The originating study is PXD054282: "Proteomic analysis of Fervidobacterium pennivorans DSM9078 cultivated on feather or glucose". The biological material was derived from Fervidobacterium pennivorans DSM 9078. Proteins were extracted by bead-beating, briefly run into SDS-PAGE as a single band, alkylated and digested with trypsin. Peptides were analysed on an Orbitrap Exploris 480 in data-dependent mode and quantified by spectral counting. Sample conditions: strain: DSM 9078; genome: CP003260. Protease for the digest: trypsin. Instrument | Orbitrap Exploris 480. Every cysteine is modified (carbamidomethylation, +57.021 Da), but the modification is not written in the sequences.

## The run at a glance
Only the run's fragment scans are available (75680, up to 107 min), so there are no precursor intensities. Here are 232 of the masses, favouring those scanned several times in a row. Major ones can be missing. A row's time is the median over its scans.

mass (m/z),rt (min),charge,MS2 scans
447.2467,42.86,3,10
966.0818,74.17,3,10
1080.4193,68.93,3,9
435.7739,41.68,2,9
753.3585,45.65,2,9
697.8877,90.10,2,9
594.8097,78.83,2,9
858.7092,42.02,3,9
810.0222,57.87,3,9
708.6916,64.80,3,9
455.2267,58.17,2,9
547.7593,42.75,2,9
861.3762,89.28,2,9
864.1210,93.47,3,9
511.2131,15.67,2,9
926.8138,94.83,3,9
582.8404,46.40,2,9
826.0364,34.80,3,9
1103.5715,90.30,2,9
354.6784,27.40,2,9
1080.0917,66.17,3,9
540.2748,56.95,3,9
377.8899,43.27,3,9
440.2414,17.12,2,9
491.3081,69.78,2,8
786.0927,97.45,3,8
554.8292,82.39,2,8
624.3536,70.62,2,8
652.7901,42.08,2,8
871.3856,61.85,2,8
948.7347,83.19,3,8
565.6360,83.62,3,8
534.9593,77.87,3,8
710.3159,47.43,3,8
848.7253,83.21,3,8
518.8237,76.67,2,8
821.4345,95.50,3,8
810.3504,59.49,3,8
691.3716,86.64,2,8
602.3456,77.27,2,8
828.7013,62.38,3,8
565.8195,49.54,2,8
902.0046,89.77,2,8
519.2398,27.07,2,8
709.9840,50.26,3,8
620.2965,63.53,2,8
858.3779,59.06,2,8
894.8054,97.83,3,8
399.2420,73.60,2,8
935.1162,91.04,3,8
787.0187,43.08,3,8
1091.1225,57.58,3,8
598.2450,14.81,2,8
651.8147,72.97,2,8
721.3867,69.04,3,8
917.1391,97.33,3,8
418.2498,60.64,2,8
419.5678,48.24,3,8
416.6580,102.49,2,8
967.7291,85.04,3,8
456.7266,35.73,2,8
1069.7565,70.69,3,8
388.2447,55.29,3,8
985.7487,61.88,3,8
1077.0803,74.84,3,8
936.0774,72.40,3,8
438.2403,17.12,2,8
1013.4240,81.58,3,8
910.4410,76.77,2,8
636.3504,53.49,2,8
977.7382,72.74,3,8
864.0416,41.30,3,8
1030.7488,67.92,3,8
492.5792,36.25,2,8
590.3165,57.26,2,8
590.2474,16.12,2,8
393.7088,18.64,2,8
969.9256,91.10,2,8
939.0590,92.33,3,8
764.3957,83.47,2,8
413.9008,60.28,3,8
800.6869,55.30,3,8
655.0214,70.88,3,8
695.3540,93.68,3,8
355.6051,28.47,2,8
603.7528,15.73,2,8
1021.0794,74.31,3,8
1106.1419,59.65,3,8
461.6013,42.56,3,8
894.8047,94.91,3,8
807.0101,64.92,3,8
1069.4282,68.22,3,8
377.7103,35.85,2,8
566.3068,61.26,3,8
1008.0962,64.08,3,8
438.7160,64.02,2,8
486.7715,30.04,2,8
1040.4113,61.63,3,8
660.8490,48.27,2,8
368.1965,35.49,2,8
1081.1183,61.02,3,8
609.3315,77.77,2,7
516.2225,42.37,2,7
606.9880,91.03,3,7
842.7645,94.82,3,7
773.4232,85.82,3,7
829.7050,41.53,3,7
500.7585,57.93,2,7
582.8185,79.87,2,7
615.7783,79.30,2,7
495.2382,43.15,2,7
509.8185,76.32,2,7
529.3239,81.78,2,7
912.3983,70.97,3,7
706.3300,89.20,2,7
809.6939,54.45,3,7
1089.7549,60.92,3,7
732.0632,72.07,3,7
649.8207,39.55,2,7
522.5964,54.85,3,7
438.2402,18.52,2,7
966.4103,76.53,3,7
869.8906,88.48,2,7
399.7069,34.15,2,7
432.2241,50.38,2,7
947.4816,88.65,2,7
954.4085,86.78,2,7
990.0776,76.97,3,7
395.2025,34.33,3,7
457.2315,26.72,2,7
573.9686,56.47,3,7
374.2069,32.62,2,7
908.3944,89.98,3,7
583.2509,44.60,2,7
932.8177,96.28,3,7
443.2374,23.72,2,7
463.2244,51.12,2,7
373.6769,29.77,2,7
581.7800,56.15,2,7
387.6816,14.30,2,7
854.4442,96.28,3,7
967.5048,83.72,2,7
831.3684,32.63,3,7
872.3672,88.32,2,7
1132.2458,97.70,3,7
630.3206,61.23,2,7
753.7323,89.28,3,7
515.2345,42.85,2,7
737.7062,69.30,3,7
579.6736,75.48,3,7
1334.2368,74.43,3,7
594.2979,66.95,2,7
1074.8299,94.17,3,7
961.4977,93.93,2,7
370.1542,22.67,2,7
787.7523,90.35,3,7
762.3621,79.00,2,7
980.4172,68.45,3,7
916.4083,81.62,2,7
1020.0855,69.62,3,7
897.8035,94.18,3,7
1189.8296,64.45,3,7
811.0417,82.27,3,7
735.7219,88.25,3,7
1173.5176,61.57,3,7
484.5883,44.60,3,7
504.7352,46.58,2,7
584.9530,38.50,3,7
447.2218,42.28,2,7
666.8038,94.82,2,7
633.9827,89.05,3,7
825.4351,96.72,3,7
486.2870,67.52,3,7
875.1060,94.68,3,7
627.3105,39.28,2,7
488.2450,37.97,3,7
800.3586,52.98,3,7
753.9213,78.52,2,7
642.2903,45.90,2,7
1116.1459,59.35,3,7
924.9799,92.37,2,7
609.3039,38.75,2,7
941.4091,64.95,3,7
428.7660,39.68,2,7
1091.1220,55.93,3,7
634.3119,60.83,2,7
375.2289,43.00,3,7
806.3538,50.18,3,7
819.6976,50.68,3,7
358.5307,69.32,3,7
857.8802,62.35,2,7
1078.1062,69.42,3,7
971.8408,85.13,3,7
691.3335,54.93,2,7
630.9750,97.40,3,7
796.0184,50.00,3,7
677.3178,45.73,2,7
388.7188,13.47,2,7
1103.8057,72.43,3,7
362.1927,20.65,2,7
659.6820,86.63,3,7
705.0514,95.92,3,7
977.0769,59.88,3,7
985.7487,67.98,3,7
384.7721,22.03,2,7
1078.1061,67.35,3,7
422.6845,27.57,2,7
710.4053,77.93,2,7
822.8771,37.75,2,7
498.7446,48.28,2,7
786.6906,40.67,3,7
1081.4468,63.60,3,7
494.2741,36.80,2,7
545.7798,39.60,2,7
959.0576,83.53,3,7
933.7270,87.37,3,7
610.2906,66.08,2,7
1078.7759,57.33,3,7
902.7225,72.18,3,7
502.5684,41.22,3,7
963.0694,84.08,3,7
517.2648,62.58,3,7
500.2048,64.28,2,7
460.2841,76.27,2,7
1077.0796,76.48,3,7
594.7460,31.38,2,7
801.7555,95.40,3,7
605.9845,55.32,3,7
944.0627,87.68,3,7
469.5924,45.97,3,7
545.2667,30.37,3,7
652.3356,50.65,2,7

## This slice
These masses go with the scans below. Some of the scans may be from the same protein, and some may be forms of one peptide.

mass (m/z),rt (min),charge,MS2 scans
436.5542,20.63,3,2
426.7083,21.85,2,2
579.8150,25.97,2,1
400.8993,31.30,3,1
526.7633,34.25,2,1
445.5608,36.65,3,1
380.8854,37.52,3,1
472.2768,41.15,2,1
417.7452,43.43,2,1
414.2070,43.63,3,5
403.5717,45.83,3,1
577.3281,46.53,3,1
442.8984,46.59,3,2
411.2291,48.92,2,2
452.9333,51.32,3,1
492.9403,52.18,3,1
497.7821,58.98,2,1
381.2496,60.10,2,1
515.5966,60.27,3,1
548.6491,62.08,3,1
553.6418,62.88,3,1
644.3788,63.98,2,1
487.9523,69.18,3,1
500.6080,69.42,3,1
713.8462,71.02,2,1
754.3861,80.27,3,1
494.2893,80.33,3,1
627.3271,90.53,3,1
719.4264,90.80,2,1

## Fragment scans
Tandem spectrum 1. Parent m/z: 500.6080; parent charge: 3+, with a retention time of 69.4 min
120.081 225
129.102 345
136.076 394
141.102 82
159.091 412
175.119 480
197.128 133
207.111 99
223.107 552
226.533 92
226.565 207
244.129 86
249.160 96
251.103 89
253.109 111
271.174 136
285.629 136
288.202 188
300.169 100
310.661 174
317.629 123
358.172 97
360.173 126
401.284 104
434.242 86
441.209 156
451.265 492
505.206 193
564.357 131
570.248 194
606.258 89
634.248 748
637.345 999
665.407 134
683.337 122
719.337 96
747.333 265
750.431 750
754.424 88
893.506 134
Assigned peaks: 175.119 [y1]; 288.202 [y2]; 401.284 [y3]; 564.357 [y4]; 665.407 [y5]; 893.506 [y7]; 251.103 [b2]; 271.174 [y2-NH3]; 223.107 [a2]; 136.076 [imm Y]
Peptide call: SYVEKDITYLLR (confidence 99%)
Source protein: ATPase (AAA+ superfamily) (Ferpe_0732, H9UBF9)

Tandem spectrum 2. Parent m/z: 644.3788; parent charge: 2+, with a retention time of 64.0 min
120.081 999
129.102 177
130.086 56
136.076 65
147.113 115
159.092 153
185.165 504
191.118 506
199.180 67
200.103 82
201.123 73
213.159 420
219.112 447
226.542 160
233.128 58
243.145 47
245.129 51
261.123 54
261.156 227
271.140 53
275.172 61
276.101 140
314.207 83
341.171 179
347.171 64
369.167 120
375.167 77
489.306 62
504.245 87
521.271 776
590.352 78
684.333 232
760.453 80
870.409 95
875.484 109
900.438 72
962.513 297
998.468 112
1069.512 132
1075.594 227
Assigned peaks: 147.113 [y1]; 275.172 [y2]; 489.306 [y4]; 590.352 [y5]; 760.453 [y7]; 875.484 [y8]; 962.513 [y9]; 1075.594 [y10]; 213.159 [b2]; 129.102 [y1-H2O]; 130.086 [y1-NH3]; 185.165 [a2]; 314.207 [internal LLS]
Peptide call: VLLSDGLTTIQK (confidence 99%)
Source protein: PEGA domain-containing protein (Ferpe_2034, H9UEY8)

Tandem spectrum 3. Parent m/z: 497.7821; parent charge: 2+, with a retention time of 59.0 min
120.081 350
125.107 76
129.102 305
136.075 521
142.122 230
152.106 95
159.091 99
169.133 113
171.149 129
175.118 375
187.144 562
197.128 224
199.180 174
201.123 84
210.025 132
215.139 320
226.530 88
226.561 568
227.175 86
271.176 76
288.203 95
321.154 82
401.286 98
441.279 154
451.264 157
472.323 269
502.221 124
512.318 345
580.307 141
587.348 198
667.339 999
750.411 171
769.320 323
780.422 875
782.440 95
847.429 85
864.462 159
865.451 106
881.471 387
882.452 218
Assigned peaks: 175.118 [y1]; 451.264 [y3]; 580.307 [y4]; 667.339 [y5]; 780.422 [y6]; 881.471 [y7]; 215.139 [b2]; 321.154 [y2-NH3]; 197.128 [b2-H2O]; 187.144 [a2]; 201.123 [internal IS]; 136.075 [imm Y]
Peptide call: LTISEIYR (confidence 99%)
Source protein: ATPase (AAA+ superfamily) (Ferpe_0732, H9UBF9)
Apparently also in the isolation window: KAVAAAINYDALIR [z=3] - 288.203 [y2]; 401.286 [y3]; 441.279 [b5]; 472.323 [y4]; 512.318 [b6]; 587.348 [y5]; 750.411 [y6]

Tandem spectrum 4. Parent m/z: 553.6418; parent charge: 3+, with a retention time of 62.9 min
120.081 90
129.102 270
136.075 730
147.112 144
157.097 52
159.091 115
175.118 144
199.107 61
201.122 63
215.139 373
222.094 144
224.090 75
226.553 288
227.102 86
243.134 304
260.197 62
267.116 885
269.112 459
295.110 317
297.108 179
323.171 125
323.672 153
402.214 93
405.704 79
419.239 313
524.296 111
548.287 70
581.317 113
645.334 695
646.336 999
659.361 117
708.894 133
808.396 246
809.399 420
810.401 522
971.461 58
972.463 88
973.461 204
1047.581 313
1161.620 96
Assigned peaks: 147.112 [y1]; 260.197 [y2]; 1047.581 [y8]; 524.296 [y8++]; 1161.620 [y9]; 581.317 [y9++]; 659.361 [y11++]; 708.894 [y12++]; 243.134 [b2]; 129.102 [y1-H2O]; 215.139 [a2]; 136.075 [imm Y]
Peptide call: LEVGVNPYLREELK (confidence 90%)
Source protein: Polymerase with PALM domain, HD hydrolase domain and Zn ribbon (Ferpe_1517, H9UDJ2)

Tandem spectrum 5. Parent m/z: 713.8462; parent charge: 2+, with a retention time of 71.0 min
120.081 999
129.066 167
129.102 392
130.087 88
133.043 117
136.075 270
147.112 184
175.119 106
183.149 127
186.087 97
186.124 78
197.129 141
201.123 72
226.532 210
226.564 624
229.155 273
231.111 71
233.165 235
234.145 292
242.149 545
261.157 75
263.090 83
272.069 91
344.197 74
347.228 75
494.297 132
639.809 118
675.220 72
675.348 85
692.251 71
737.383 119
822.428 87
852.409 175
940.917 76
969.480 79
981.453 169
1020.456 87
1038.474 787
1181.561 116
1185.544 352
Assigned peaks: 147.112 [y1]; 234.145 [y2]; 347.228 [y3]; 494.297 [y4]; 737.383 [y6]; 852.409 [y7]; 981.453 [y8]; 1038.474 [y9]; 1185.544 [y10]; 129.066 [b2]; 242.149 [b3]; 129.102 [y1-H2O]; 130.087 [y1-NH3]; 1020.456 [y9-H2O]; 201.123 [internal IS]; 120.081 [imm F]
Peptide call: GALFGEDNEFISK (confidence 99%)
Source protein: Glycosyl transferase (Ferpe_1859, H9UEG6)

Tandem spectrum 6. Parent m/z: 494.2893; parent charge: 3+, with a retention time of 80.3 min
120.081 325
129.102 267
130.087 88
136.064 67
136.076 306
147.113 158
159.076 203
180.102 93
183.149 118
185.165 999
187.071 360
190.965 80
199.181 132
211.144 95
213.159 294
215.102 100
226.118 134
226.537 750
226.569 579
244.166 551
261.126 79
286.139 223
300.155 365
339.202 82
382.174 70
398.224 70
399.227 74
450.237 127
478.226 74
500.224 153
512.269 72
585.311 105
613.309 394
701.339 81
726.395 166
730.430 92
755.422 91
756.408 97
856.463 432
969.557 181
Assigned peaks: 147.113 [y1]; 244.166 [y2]; 755.422 [y6]; 856.463 [y7]; 969.557 [y8]; 213.159 [b2]; 399.227 [b4]; 129.102 [y1-H2O]; 130.087 [y1-NH3]; 185.165 [a2]; 286.139 [internal VDA]; 300.155 [internal DAL]; 500.224 [internal TNFH]; 120.081 [imm F]
Peptide call: LVDALITNFHLPK (confidence 99%)
Source protein: S-adenosylmethionine:tRNA ribosyltransferase-isomerase (queA, H9UEM4)

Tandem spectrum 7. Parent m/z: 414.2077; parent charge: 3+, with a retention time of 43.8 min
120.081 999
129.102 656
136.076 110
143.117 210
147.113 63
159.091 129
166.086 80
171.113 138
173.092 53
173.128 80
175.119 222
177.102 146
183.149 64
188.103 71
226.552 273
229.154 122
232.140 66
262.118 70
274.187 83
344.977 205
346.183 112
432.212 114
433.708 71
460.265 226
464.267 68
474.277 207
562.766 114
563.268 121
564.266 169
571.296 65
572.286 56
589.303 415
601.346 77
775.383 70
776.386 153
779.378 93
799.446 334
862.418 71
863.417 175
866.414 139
Assigned peaks: no ion series assigned
Peptide call: no peptide assigned
Some peaks fit a peptide that may have been co-isolated: LGGFSWDKNGR [z=3] - 171.113 [b2]; 175.119 [y1]; 232.140 [y2]; 346.183 [y3]; 474.277 [y4]; 589.303 [y5]; 775.383 [y6]; 862.418 [y7]

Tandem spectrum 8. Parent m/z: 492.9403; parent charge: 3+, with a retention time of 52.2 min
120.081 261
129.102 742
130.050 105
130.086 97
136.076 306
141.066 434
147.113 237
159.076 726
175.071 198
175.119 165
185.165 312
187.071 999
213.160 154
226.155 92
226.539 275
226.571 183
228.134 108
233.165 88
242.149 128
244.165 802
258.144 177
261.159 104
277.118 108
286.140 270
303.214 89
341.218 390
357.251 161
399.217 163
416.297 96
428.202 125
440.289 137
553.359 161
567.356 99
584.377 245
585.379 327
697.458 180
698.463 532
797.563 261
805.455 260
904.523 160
Assigned peaks: 175.119 [y1]; 805.455 [y6]; 904.523 [y7]; 175.071 [a2]; 136.076 [imm Y]
Peptide call: DSSGIIVYEKPLR (confidence 60%); else KLYSTYLSYLPK isolated at M+1 (confidence 10%); else anything else (confidence 30%)
More than one peptide fits the precursor and some of the fragments.
Source protein: PEGA domain-containing protein (Ferpe_2034, H9UEY8), if the peptide is right

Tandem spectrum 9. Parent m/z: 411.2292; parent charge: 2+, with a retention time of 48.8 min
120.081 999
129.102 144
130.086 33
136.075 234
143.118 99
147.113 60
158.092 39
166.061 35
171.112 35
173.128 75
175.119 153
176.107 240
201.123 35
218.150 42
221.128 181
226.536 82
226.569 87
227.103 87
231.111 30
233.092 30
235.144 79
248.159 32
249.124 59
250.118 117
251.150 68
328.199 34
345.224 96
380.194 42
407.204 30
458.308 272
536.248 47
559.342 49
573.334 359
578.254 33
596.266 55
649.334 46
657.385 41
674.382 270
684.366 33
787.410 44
Assigned peaks: 175.119 [y1]; 345.224 [y3]; 458.308 [y4]; 573.334 [y5]; 674.382 [y6]; 249.124 [b2]; 158.092 [y1-NH3]; 328.199 [y3-NH3]; 231.111 [b2-H2O]; 221.128 [a2]; 143.118 [internal LG-CO]; 171.112 [internal LG]; 120.081 [imm F]
Peptide call: FTDLGLR (confidence 99%)
Source protein: ATPase (AAA+ superfamily) (Ferpe_0732, H9UBF9)

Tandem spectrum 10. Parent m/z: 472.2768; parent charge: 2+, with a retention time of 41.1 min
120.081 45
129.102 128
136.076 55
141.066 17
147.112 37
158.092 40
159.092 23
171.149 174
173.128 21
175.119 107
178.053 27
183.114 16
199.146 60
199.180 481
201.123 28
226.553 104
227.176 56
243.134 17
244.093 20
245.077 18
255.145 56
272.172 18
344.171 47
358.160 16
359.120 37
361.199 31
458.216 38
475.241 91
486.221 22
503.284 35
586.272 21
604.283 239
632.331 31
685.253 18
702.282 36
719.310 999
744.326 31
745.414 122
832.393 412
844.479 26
Assigned peaks: 147.112 [y1]; 503.284 [y4]; 632.331 [y5]; 745.414 [y6]; 844.479 [y7]; 199.146 [b2]; 129.102 [y1-H2O]; 171.149 [a2]
Peptide call: VVLEDQLK (confidence 90%)
Source protein: ATPase (AAA+ superfamily) (Ferpe_0732, H9UBF9)
Apparently also in the isolation window: IIDENWR [z=2] - 175.119 [y1]; 227.176 [b2]; 361.199 [y2]; 475.241 [y3]; 604.283 [y4]; 719.310 [y5]; 832.393 [y6]

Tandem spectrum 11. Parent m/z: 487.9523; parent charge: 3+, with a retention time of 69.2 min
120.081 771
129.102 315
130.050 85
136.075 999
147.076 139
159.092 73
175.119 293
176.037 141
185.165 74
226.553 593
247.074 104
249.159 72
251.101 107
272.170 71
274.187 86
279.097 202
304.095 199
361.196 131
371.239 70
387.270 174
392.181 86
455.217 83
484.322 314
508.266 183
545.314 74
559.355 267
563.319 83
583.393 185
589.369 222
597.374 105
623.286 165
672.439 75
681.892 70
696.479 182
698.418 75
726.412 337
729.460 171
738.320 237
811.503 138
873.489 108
Assigned peaks: 175.119 [y1]; 274.187 [y2]; 387.270 [y3]; 589.369 [y5]; 681.892 [y11++]; 597.374 [b5]; 726.412 [b6]; 873.489 [b7]; 698.418 [a6]; 120.081 [imm F]
Peptide call: VVRIEEFTTLVR (confidence 99%)
Source protein: ATPase (AAA+ superfamily) (Ferpe_0732, H9UBF9)
Apparently also in the isolation window: YDLVLVPR [z=2] - 272.170 [y2]; 279.097 [b2]; 371.239 [y3]; 392.181 [b3]; 484.322 [y4]; 583.393 [y5]; 696.479 [y6]; 811.503 [y7]

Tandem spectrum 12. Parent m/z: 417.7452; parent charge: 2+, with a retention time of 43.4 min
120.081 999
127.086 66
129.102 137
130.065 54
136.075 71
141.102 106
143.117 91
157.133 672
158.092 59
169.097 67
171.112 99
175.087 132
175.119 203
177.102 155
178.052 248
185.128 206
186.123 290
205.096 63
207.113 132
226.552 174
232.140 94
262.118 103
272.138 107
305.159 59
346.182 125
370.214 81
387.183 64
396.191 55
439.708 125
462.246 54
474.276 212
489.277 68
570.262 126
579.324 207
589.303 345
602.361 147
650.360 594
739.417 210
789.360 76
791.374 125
Assigned peaks: 175.119 [y1]; 579.324 [y5]; 650.360 [y6]; 185.128 [b2]; 158.092 [y1-NH3]; 305.159 [y2-NH3]; 157.133 [a2]; 143.117 [internal AV-CO]; 171.112 [internal AV]; 120.081 [imm F]
Peptide call: AIASAVFR (confidence 90%)
Source protein: Glycosyl transferase (Ferpe_1859, H9UEG6)

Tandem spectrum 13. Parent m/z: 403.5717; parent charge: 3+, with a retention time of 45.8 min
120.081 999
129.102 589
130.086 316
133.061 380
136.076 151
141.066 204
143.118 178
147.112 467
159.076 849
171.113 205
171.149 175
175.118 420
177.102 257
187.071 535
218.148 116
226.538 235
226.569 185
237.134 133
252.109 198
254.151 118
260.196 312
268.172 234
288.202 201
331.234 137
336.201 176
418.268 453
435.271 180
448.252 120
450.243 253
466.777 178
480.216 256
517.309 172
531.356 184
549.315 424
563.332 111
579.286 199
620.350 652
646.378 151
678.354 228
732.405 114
Assigned peaks: 147.112 [y1]; 260.196 [y2]; 331.234 [y3]; 418.268 [y4]; 531.356 [y5]; 646.378 [y6]; 336.201 [b3]; 450.243 [b4]; 563.332 [b5]; 678.354 [b6]; 129.102 [y1-H2O]; 130.086 [y1-NH3]; 171.149 [a2]; 480.216 [internal HNID]
Peptide call: VVHNIDISALK (confidence 99%)
Source protein: Polymerase with PALM domain, HD hydrolase domain and Zn ribbon (Ferpe_1517, H9UDJ2)

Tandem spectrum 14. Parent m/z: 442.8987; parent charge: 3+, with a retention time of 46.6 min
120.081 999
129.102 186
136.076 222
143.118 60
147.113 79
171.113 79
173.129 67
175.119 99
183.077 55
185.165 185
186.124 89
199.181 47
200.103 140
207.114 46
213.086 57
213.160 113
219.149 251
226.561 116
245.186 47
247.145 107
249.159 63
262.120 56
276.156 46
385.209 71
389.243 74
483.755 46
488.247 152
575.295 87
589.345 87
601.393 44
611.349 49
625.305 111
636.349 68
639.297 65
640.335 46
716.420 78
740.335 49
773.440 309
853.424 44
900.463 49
Assigned peaks: 175.119 [y1]; 488.247 [y4]; 625.305 [y5]; 740.335 [y6]; 853.424 [y7]; 483.755 [y8++]; 262.120 [b2]; 120.081 [imm F]
Peptide call: FNVLLDHPSER (confidence 99%)
Source protein: UDP-N-acetylmuramyl pentapeptide phosphotransferase/UDP-N-acetylglucosamine-1-phosphate transferase (Ferpe_0512, H9UAV7)
Apparently also in the isolation window: LGDVLIEK [z=2] - 147.113 [y1]; 171.113 [b2]; 276.156 [y2]; 385.209 [b4]; 389.243 [y3]; 601.393 [y5]; 716.420 [y6]; 773.440 [y7]

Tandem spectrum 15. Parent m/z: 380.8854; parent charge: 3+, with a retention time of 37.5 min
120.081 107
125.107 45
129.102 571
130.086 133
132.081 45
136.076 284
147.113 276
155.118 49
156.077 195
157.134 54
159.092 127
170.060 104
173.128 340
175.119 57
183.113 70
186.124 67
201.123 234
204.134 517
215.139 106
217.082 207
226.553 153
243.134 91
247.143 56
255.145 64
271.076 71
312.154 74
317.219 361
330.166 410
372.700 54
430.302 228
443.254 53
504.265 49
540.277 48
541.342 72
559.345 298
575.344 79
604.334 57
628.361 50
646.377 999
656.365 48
Assigned peaks: 156.077 [y1]; 255.145 [y2]; 540.277 [y5]; 136.076 [imm Y]
Peptide call: KVLYPGVEVH (confidence 60%); else anything else (confidence 40%)
Source protein: Polymerase with PALM domain, HD hydrolase domain and Zn ribbon (Ferpe_1517, H9UDJ2), if the peptide is right

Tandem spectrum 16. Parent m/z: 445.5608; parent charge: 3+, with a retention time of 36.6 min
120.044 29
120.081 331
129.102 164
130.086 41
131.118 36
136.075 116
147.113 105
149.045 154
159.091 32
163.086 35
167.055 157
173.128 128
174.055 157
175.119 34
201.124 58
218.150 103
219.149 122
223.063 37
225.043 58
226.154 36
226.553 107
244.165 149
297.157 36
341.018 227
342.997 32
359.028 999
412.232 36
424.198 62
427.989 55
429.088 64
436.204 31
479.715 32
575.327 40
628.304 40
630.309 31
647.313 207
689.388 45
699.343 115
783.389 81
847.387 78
Assigned peaks: no ion series assigned
Peptide call: unassigned

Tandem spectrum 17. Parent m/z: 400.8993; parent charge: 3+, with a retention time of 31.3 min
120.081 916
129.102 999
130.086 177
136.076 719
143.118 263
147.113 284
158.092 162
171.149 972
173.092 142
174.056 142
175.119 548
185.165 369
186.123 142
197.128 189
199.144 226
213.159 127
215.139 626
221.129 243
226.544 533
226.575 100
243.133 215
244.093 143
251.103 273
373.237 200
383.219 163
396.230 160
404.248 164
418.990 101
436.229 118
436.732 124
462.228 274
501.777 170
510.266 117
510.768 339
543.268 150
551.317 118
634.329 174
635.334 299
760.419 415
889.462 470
Relative to scan 10, this peptide measures about 257.14 Da heavier. Recurring here: scan 10's b2 and y1. Shifted by that mass: scan 10's y4 to 760.419 (y6 here), y5 to 889.462 (y7 here).
Assigned peaks: 147.113 [y1]; 404.248 [y3]; 760.419 [y6]; 889.462 [y7]; 501.777 [y8++]; 551.317 [y9++]; 199.144 [b2]; 129.102 [y1-H2O]; 130.086 [y1-NH3]; 436.229 [y7-H2O++]; 171.149 [a2]; 436.732 [y7-H2O++ M+1]
Peptide call: VVLEDQLKEK (confidence 99%)
Source protein: ATPase (AAA+ superfamily) (Ferpe_0732, H9UBF9)

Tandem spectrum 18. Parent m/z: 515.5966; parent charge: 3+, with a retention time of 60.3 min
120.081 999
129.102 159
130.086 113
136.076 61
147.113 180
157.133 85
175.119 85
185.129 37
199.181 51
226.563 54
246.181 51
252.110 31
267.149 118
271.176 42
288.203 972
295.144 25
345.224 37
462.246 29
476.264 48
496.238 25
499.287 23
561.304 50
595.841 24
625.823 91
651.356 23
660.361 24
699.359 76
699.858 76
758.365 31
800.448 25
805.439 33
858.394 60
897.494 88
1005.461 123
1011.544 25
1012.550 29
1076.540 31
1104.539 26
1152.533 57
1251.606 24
Assigned peaks: 147.113 [y1]; 246.181 [y2]; 561.304 [y9++]; 625.823 [y10++]; 699.359 [y11++]; 295.144 [b2]; 1152.533 [b9]; 129.102 [y1-H2O]; 130.086 [y1-NH3]; 267.149 [a2]; 120.081 [imm F]; 699.858 [y11++ M+1]
Peptide call: FFEIRNESEFVK (confidence 99%)
Source protein: Glycosyl transferase (Ferpe_1859, H9UEG6)

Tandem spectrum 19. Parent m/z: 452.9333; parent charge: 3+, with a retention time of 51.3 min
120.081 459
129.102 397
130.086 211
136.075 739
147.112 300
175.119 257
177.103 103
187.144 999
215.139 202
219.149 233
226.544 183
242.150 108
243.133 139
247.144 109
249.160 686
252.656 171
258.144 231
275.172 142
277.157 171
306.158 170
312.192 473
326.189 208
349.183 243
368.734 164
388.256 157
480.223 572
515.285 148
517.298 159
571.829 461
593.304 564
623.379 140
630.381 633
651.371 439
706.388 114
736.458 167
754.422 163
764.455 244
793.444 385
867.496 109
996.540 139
Assigned peaks: 147.112 [y1]; 517.298 [y4]; 515.285 [y8++]; 571.829 [y9++]; 215.139 [b2]; 129.102 [y1-H2O]; 130.086 [y1-NH3]; 258.144 [y2-H2O]; 187.144 [a2]
Peptide call: TLINLREQLEK (confidence 90%)
Source protein: Polymerase with PALM domain, HD hydrolase domain and Zn ribbon (Ferpe_1517, H9UDJ2)
Apparently also in the isolation window: HRLPFIIMSSR [z=3] - 175.119 [y1]; 349.183 [y3]; 480.223 [y4]; 593.304 [y5]; 651.371 [b5]; 706.388 [y6]; 764.455 [b6]

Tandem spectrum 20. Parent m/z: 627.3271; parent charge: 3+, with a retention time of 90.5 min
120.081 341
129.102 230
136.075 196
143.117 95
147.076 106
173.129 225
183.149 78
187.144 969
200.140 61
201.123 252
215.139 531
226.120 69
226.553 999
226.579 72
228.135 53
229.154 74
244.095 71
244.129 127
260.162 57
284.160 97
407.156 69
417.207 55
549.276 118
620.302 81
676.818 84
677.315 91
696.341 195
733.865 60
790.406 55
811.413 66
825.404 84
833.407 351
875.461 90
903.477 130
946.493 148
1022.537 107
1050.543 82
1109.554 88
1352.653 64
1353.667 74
Assigned peaks: 549.276 [y5]; 696.341 [y6]; 833.407 [y7]; 417.207 [y7++]; 946.493 [y8]; 1109.554 [y9]; 1352.653 [y11]; 676.818 [y11++]; 215.139 [b2]; 284.160 [b3-H2O]; 187.144 [a2]; 173.129 [internal LS-CO]; 200.140 [internal LN-CO]; 201.123 [internal LS]; 228.135 [internal LN]; 244.095 [internal NE]; 407.156 [internal NEY]; 120.081 [imm F]; 136.075 [imm Y]; 677.315 [y11++ M+1]; 1353.667 [y11 M+1]
Peptide call: TLSLLNEYLHFGGYPR (confidence 90%)
Source protein: ATPase (AAA+ superfamily) (Ferpe_0732, H9UBF9)

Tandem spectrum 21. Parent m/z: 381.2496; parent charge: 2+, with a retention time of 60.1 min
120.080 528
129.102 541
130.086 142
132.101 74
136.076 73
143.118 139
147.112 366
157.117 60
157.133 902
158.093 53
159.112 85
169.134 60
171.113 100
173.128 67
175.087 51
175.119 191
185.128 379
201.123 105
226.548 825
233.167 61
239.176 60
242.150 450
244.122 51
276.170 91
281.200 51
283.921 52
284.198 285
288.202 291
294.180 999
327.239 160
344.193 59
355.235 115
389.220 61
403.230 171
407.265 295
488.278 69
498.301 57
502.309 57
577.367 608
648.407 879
Assigned peaks: 147.112 [y1]; 294.180 [y2]; 407.265 [y3]; 577.367 [y5]; 648.407 [y6]; 185.128 [b2]; 242.150 [b3]; 355.235 [b4]; 129.102 [y1-H2O]; 130.086 [y1-NH3]; 276.170 [y2-H2O]; 157.133 [a2]; 327.239 [a4]; 143.118 [internal GI-CO]; 171.113 [internal GI]; 284.198 [internal GII]; 120.080 [imm F]
Peptide call: LAGIIFK (confidence 98%)
Source protein: Glycosyl transferase (Ferpe_1859, H9UEG6)

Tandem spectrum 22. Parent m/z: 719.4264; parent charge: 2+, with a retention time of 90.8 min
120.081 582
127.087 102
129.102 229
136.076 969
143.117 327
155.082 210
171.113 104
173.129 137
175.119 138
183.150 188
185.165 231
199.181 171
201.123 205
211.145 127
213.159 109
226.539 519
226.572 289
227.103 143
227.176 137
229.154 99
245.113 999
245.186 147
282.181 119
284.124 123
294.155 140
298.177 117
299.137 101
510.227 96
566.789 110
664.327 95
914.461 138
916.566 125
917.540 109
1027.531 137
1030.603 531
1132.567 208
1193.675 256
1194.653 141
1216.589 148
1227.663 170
Assigned peaks: no ion series assigned
Peptide call: none found

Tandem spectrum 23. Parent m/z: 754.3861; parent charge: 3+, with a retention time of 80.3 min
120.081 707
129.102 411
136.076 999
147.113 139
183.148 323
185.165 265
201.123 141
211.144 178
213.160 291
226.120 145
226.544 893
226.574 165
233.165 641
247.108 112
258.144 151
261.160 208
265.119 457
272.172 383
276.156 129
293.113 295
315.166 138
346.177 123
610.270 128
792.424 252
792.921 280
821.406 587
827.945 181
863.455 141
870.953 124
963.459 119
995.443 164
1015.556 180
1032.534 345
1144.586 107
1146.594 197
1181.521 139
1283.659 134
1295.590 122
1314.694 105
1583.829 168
Assigned peaks: 147.113 [y1]; 276.156 [y2]; 1144.586 [y9]; 1314.694 [y11]; 1583.829 [y14]; 792.424 [y14++]; 827.945 [y15++]; 863.455 [y16++]; 293.113 [b2]; 129.102 [y1-H2O]; 258.144 [y2-H2O]; 265.119 [a2]; 315.166 [internal GSVA]; 120.081 [imm F]; 136.076 [imm Y]; 792.921 [y14++ M+1]
Peptide call: YEGSVAAPTAGLHFTEQLLEK (confidence 90%)
Source protein: S-adenosylmethionine:tRNA ribosyltransferase-isomerase (queA, H9UEM4)

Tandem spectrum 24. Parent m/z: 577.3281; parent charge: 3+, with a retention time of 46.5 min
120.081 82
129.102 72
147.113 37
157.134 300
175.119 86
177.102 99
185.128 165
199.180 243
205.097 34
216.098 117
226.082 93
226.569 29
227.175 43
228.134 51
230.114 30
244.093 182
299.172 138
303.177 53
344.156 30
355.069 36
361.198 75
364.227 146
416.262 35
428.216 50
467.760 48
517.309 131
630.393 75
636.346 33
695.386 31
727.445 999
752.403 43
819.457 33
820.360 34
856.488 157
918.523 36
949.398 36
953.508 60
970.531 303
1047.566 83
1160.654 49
Assigned peaks: 147.113 [y1]; 819.457 [y7]; 918.523 [y8]; 1047.566 [y9]; 1160.654 [y10]; 695.386 [y12++]; 752.403 [y13++]; 227.175 [b2]; 129.102 [y1-H2O]; 636.346 [y11-NH3++]; 199.180 [a2]
Peptide call: LINTQIEVDKTSLQK (confidence 90%)
Source protein: Polymerase with PALM domain, HD hydrolase domain and Zn ribbon (Ferpe_1517, H9UDJ2)

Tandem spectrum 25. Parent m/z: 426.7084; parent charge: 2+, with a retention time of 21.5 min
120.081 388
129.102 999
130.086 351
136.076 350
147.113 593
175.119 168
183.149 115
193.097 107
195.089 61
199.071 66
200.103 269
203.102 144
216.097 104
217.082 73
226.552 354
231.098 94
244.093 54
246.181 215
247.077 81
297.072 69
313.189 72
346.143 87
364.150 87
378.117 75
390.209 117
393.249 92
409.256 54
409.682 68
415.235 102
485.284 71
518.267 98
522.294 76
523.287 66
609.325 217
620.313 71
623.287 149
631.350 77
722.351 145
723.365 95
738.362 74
Assigned peaks: 147.113 [y1]; 246.181 [y2]; 393.249 [y3]; 522.294 [y4]; 609.325 [y5]; 738.362 [y6]; 244.093 [b2]; 129.102 [y1-H2O]; 130.086 [y1-NH3]; 216.097 [a2]; 346.143 [internal SEF-H2O]; 364.150 [internal SEF]; 120.081 [imm F]
Peptide call: NESEFVK (confidence 99%)
Source protein: Glycosyl transferase (Ferpe_1859, H9UEG6)

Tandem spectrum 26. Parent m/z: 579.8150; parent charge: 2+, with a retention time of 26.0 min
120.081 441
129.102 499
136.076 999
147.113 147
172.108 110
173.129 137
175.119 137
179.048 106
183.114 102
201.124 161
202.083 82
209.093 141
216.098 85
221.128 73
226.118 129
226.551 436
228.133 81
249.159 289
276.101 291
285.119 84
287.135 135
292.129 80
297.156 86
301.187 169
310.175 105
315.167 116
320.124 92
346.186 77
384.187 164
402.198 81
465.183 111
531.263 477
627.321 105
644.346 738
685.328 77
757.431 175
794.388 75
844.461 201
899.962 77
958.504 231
Assigned peaks: 346.186 [y3]; 531.263 [y5]; 644.346 [y6]; 757.431 [y7]; 844.461 [y8]; 958.504 [y9]; 201.124 [b2]; 315.167 [b3]; 402.198 [b4]; 627.321 [y6-NH3]; 183.114 [b2-H2O]; 297.156 [b3-H2O]; 384.187 [b4-H2O]; 173.129 [a2]
Peptide call: VTNSIIGQGRN (confidence 99%)
Source protein: Polymerase with PALM domain, HD hydrolase domain and Zn ribbon (Ferpe_1517, H9UDJ2)

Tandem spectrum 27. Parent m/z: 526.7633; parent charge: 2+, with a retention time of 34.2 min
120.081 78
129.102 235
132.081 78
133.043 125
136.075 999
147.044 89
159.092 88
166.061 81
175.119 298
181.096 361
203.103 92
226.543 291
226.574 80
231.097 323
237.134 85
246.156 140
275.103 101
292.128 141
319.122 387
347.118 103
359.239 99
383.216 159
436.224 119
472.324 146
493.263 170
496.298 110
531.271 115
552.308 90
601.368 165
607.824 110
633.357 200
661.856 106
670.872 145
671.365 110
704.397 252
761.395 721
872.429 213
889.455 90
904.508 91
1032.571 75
Assigned peaks: 175.119 [y1]; 246.156 [y2]; 359.239 [y3]; 472.324 [y4]; 601.368 [y5]; 761.395 [y6]; 889.455 [y7]; 292.128 [b2]; 872.429 [y7-NH3]; 436.224 [y7-H2O++]; 275.103 [b2-NH3]; 133.043 [imm C(cam)]; 136.075 [imm Y]
Peptide call: YQCEIIAR (confidence 99%)
Source protein: Polymerase with PALM domain, HD hydrolase domain and Zn ribbon (Ferpe_1517, H9UDJ2)
Apparently also in the isolation window: CWQAGASIAHIHAR [z=3] - 347.118 [b2]; 383.216 [y3]; 496.298 [y4]; 633.357 [y5]; 704.397 [y6]; 904.508 [y8]; 1032.571 [y10]

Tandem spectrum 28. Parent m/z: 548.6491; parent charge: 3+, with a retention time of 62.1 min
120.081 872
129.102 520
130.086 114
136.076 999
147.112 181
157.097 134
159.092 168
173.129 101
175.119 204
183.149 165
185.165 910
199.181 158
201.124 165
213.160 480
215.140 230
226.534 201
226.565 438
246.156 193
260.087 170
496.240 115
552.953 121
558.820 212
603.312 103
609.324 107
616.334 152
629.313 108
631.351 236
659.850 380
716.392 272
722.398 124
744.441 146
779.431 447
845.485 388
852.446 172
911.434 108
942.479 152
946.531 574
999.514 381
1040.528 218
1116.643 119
Against scan 2, this peptide measures about 356.18 Da heavier. Recurring here: that scan's b2. Shifted by that mass: scan 2's y2 to 631.351 (y5 here), y4 to 845.485 (y7 here), y5 to 946.531 (y8 here), y7 to 1116.643 (y10 here).
Assigned peaks: 175.119 [y1]; 246.156 [y2]; 631.351 [y5]; 744.441 [y6]; 845.485 [y7]; 946.531 [y8]; 1116.643 [y10]; 558.820 [y10++]; 616.334 [y11++]; 659.850 [y12++]; 716.392 [y13++]; 213.160 [b2]; 185.165 [a2]; 260.087 [internal SDG]
Peptide call: VLLSDGLTTIQKEAR (confidence 99%)
Source protein: PEGA domain-containing protein (Ferpe_2034, H9UEY8)

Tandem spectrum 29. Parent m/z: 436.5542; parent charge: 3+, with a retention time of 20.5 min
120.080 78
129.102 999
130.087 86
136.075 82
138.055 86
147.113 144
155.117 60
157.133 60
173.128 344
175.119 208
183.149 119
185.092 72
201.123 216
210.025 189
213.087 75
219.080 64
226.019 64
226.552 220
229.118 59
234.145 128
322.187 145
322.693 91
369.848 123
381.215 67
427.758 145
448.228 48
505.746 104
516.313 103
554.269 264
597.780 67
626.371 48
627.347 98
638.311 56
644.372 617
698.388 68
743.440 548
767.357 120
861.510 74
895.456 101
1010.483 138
Assigned peaks: 147.113 [y1]; 234.145 [y2]; 381.215 [y3]; 638.311 [y5]; 767.357 [y6]; 895.456 [y7]; 448.228 [y7++]; 1010.483 [y8]; 505.746 [y8++]; 554.269 [y9++]; 369.848 [y9+++]; 597.780 [y10++]; 201.123 [b2]; 129.102 [y1-H2O]; 130.087 [y1-NH3]; 173.128 [a2]; 120.080 [imm F]
Peptide call: LSPDKEEQFSK (confidence 99%)
Source protein: Polymerase with PALM domain, HD hydrolase domain and Zn ribbon (Ferpe_1517, H9UDJ2)

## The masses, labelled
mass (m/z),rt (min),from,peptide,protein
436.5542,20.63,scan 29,LSPDKEEQFSK,"Polymerase with PALM domain, HD hydrolase domain and Zn ribbon (H9UDJ2)"
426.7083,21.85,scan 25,NESEFVK,Glycosyl transferase (H9UEG6)
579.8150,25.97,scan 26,VTNSIIGQGRN,"Polymerase with PALM domain, HD hydrolase domain and Zn ribbon (H9UDJ2)"
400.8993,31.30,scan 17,VVLEDQLKEK,ATPase (AAA+ superfamily) (H9UBF9)
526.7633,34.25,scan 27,YQCEIIAR,"Polymerase with PALM domain, HD hydrolase domain and Zn ribbon (H9UDJ2)"
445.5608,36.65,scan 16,unknown,-
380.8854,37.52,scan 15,KVLYPGVEVH (uncertain),"Polymerase with PALM domain, HD hydrolase domain and Zn ribbon (H9UDJ2), if the peptide is right"
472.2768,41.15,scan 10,VVLEDQLK,ATPase (AAA+ superfamily) (H9UBF9)
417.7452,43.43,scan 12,AIASAVFR,Glycosyl transferase (H9UEG6)
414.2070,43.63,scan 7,unknown,-
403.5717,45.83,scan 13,VVHNIDISALK,"Polymerase with PALM domain, HD hydrolase domain and Zn ribbon (H9UDJ2)"
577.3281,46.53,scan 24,LINTQIEVDKTSLQK,"Polymerase with PALM domain, HD hydrolase domain and Zn ribbon (H9UDJ2)"
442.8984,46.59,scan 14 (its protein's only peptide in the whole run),FNVLLDHPSER,UDP-N-acetylmuramyl pentapeptide phosphotransferase/UDP-N-acetylglucosamine-1-phosphate transferase (H9UAV7) (rests on one peptide)
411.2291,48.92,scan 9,FTDLGLR,ATPase (AAA+ superfamily) (H9UBF9)
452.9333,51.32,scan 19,TLINLREQLEK,"Polymerase with PALM domain, HD hydrolase domain and Zn ribbon (H9UDJ2)"
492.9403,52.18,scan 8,DSSGIIVYEKPLR (uncertain),"PEGA domain-containing protein (H9UEY8), if the peptide is right"
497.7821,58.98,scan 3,LTISEIYR,ATPase (AAA+ superfamily) (H9UBF9)
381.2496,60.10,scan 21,LAGIIFK,Glycosyl transferase (H9UEG6)
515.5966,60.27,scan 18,FFEIRNESEFVK,Glycosyl transferase (H9UEG6)
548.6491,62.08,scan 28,VLLSDGLTTIQKEAR,PEGA domain-containing protein (H9UEY8)
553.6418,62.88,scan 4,LEVGVNPYLREELK,"Polymerase with PALM domain, HD hydrolase domain and Zn ribbon (H9UDJ2)"
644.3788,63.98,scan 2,VLLSDGLTTIQK,PEGA domain-containing protein (H9UEY8)
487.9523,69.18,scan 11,VVRIEEFTTLVR,ATPase (AAA+ superfamily) (H9UBF9)
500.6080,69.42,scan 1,SYVEKDITYLLR,ATPase (AAA+ superfamily) (H9UBF9)
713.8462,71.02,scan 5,GALFGEDNEFISK,Glycosyl transferase (H9UEG6)
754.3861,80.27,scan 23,YEGSVAAPTAGLHFTEQLLEK,queA
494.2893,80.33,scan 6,LVDALITNFHLPK,queA
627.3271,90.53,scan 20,TLSLLNEYLHFGGYPR,ATPase (AAA+ superfamily) (H9UBF9)
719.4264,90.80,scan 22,unknown,-

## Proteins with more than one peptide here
- Scans 1, 3, 9, 10, 11, 17 and 20: 7 peptides of ATPase (AAA+ superfamily) (Ferpe_0732, H9UBF9). These scans cover residues 170-195, 197-228 and 289-295 of its 418 residues.
- Scans 2 and 28: 2 peptides of PEGA domain-containing protein (Ferpe_2034, H9UEY8). These scans cover residues 278-292 of its 327 residues. Scan 8 may belong here too.
- Scans 4, 13, 19, 24, 26, 27 and 29: 7 peptides of Polymerase with PALM domain, HD hydrolase domain and Zn ribbon (Ferpe_1517, H9UDJ2). These scans cover residues 41-51, 286-296, 325-353, 371-381, 385-395 and 412-419 of its 461 residues. Scan 15 may belong here too.
- Scans 5, 12, 18, 21 and 25: 5 peptides of Glycosyl transferase (Ferpe_1859, H9UEG6). These scans cover residues 187-199, 213-220, 245-256 and 333-339 of its 349 residues.
- Scans 6 and 23: 2 peptides of S-adenosylmethionine:tRNA ribosyltransferase-isomerase (queA, H9UEM4). These scans cover residues 178-198 and 295-307 of its 347 residues.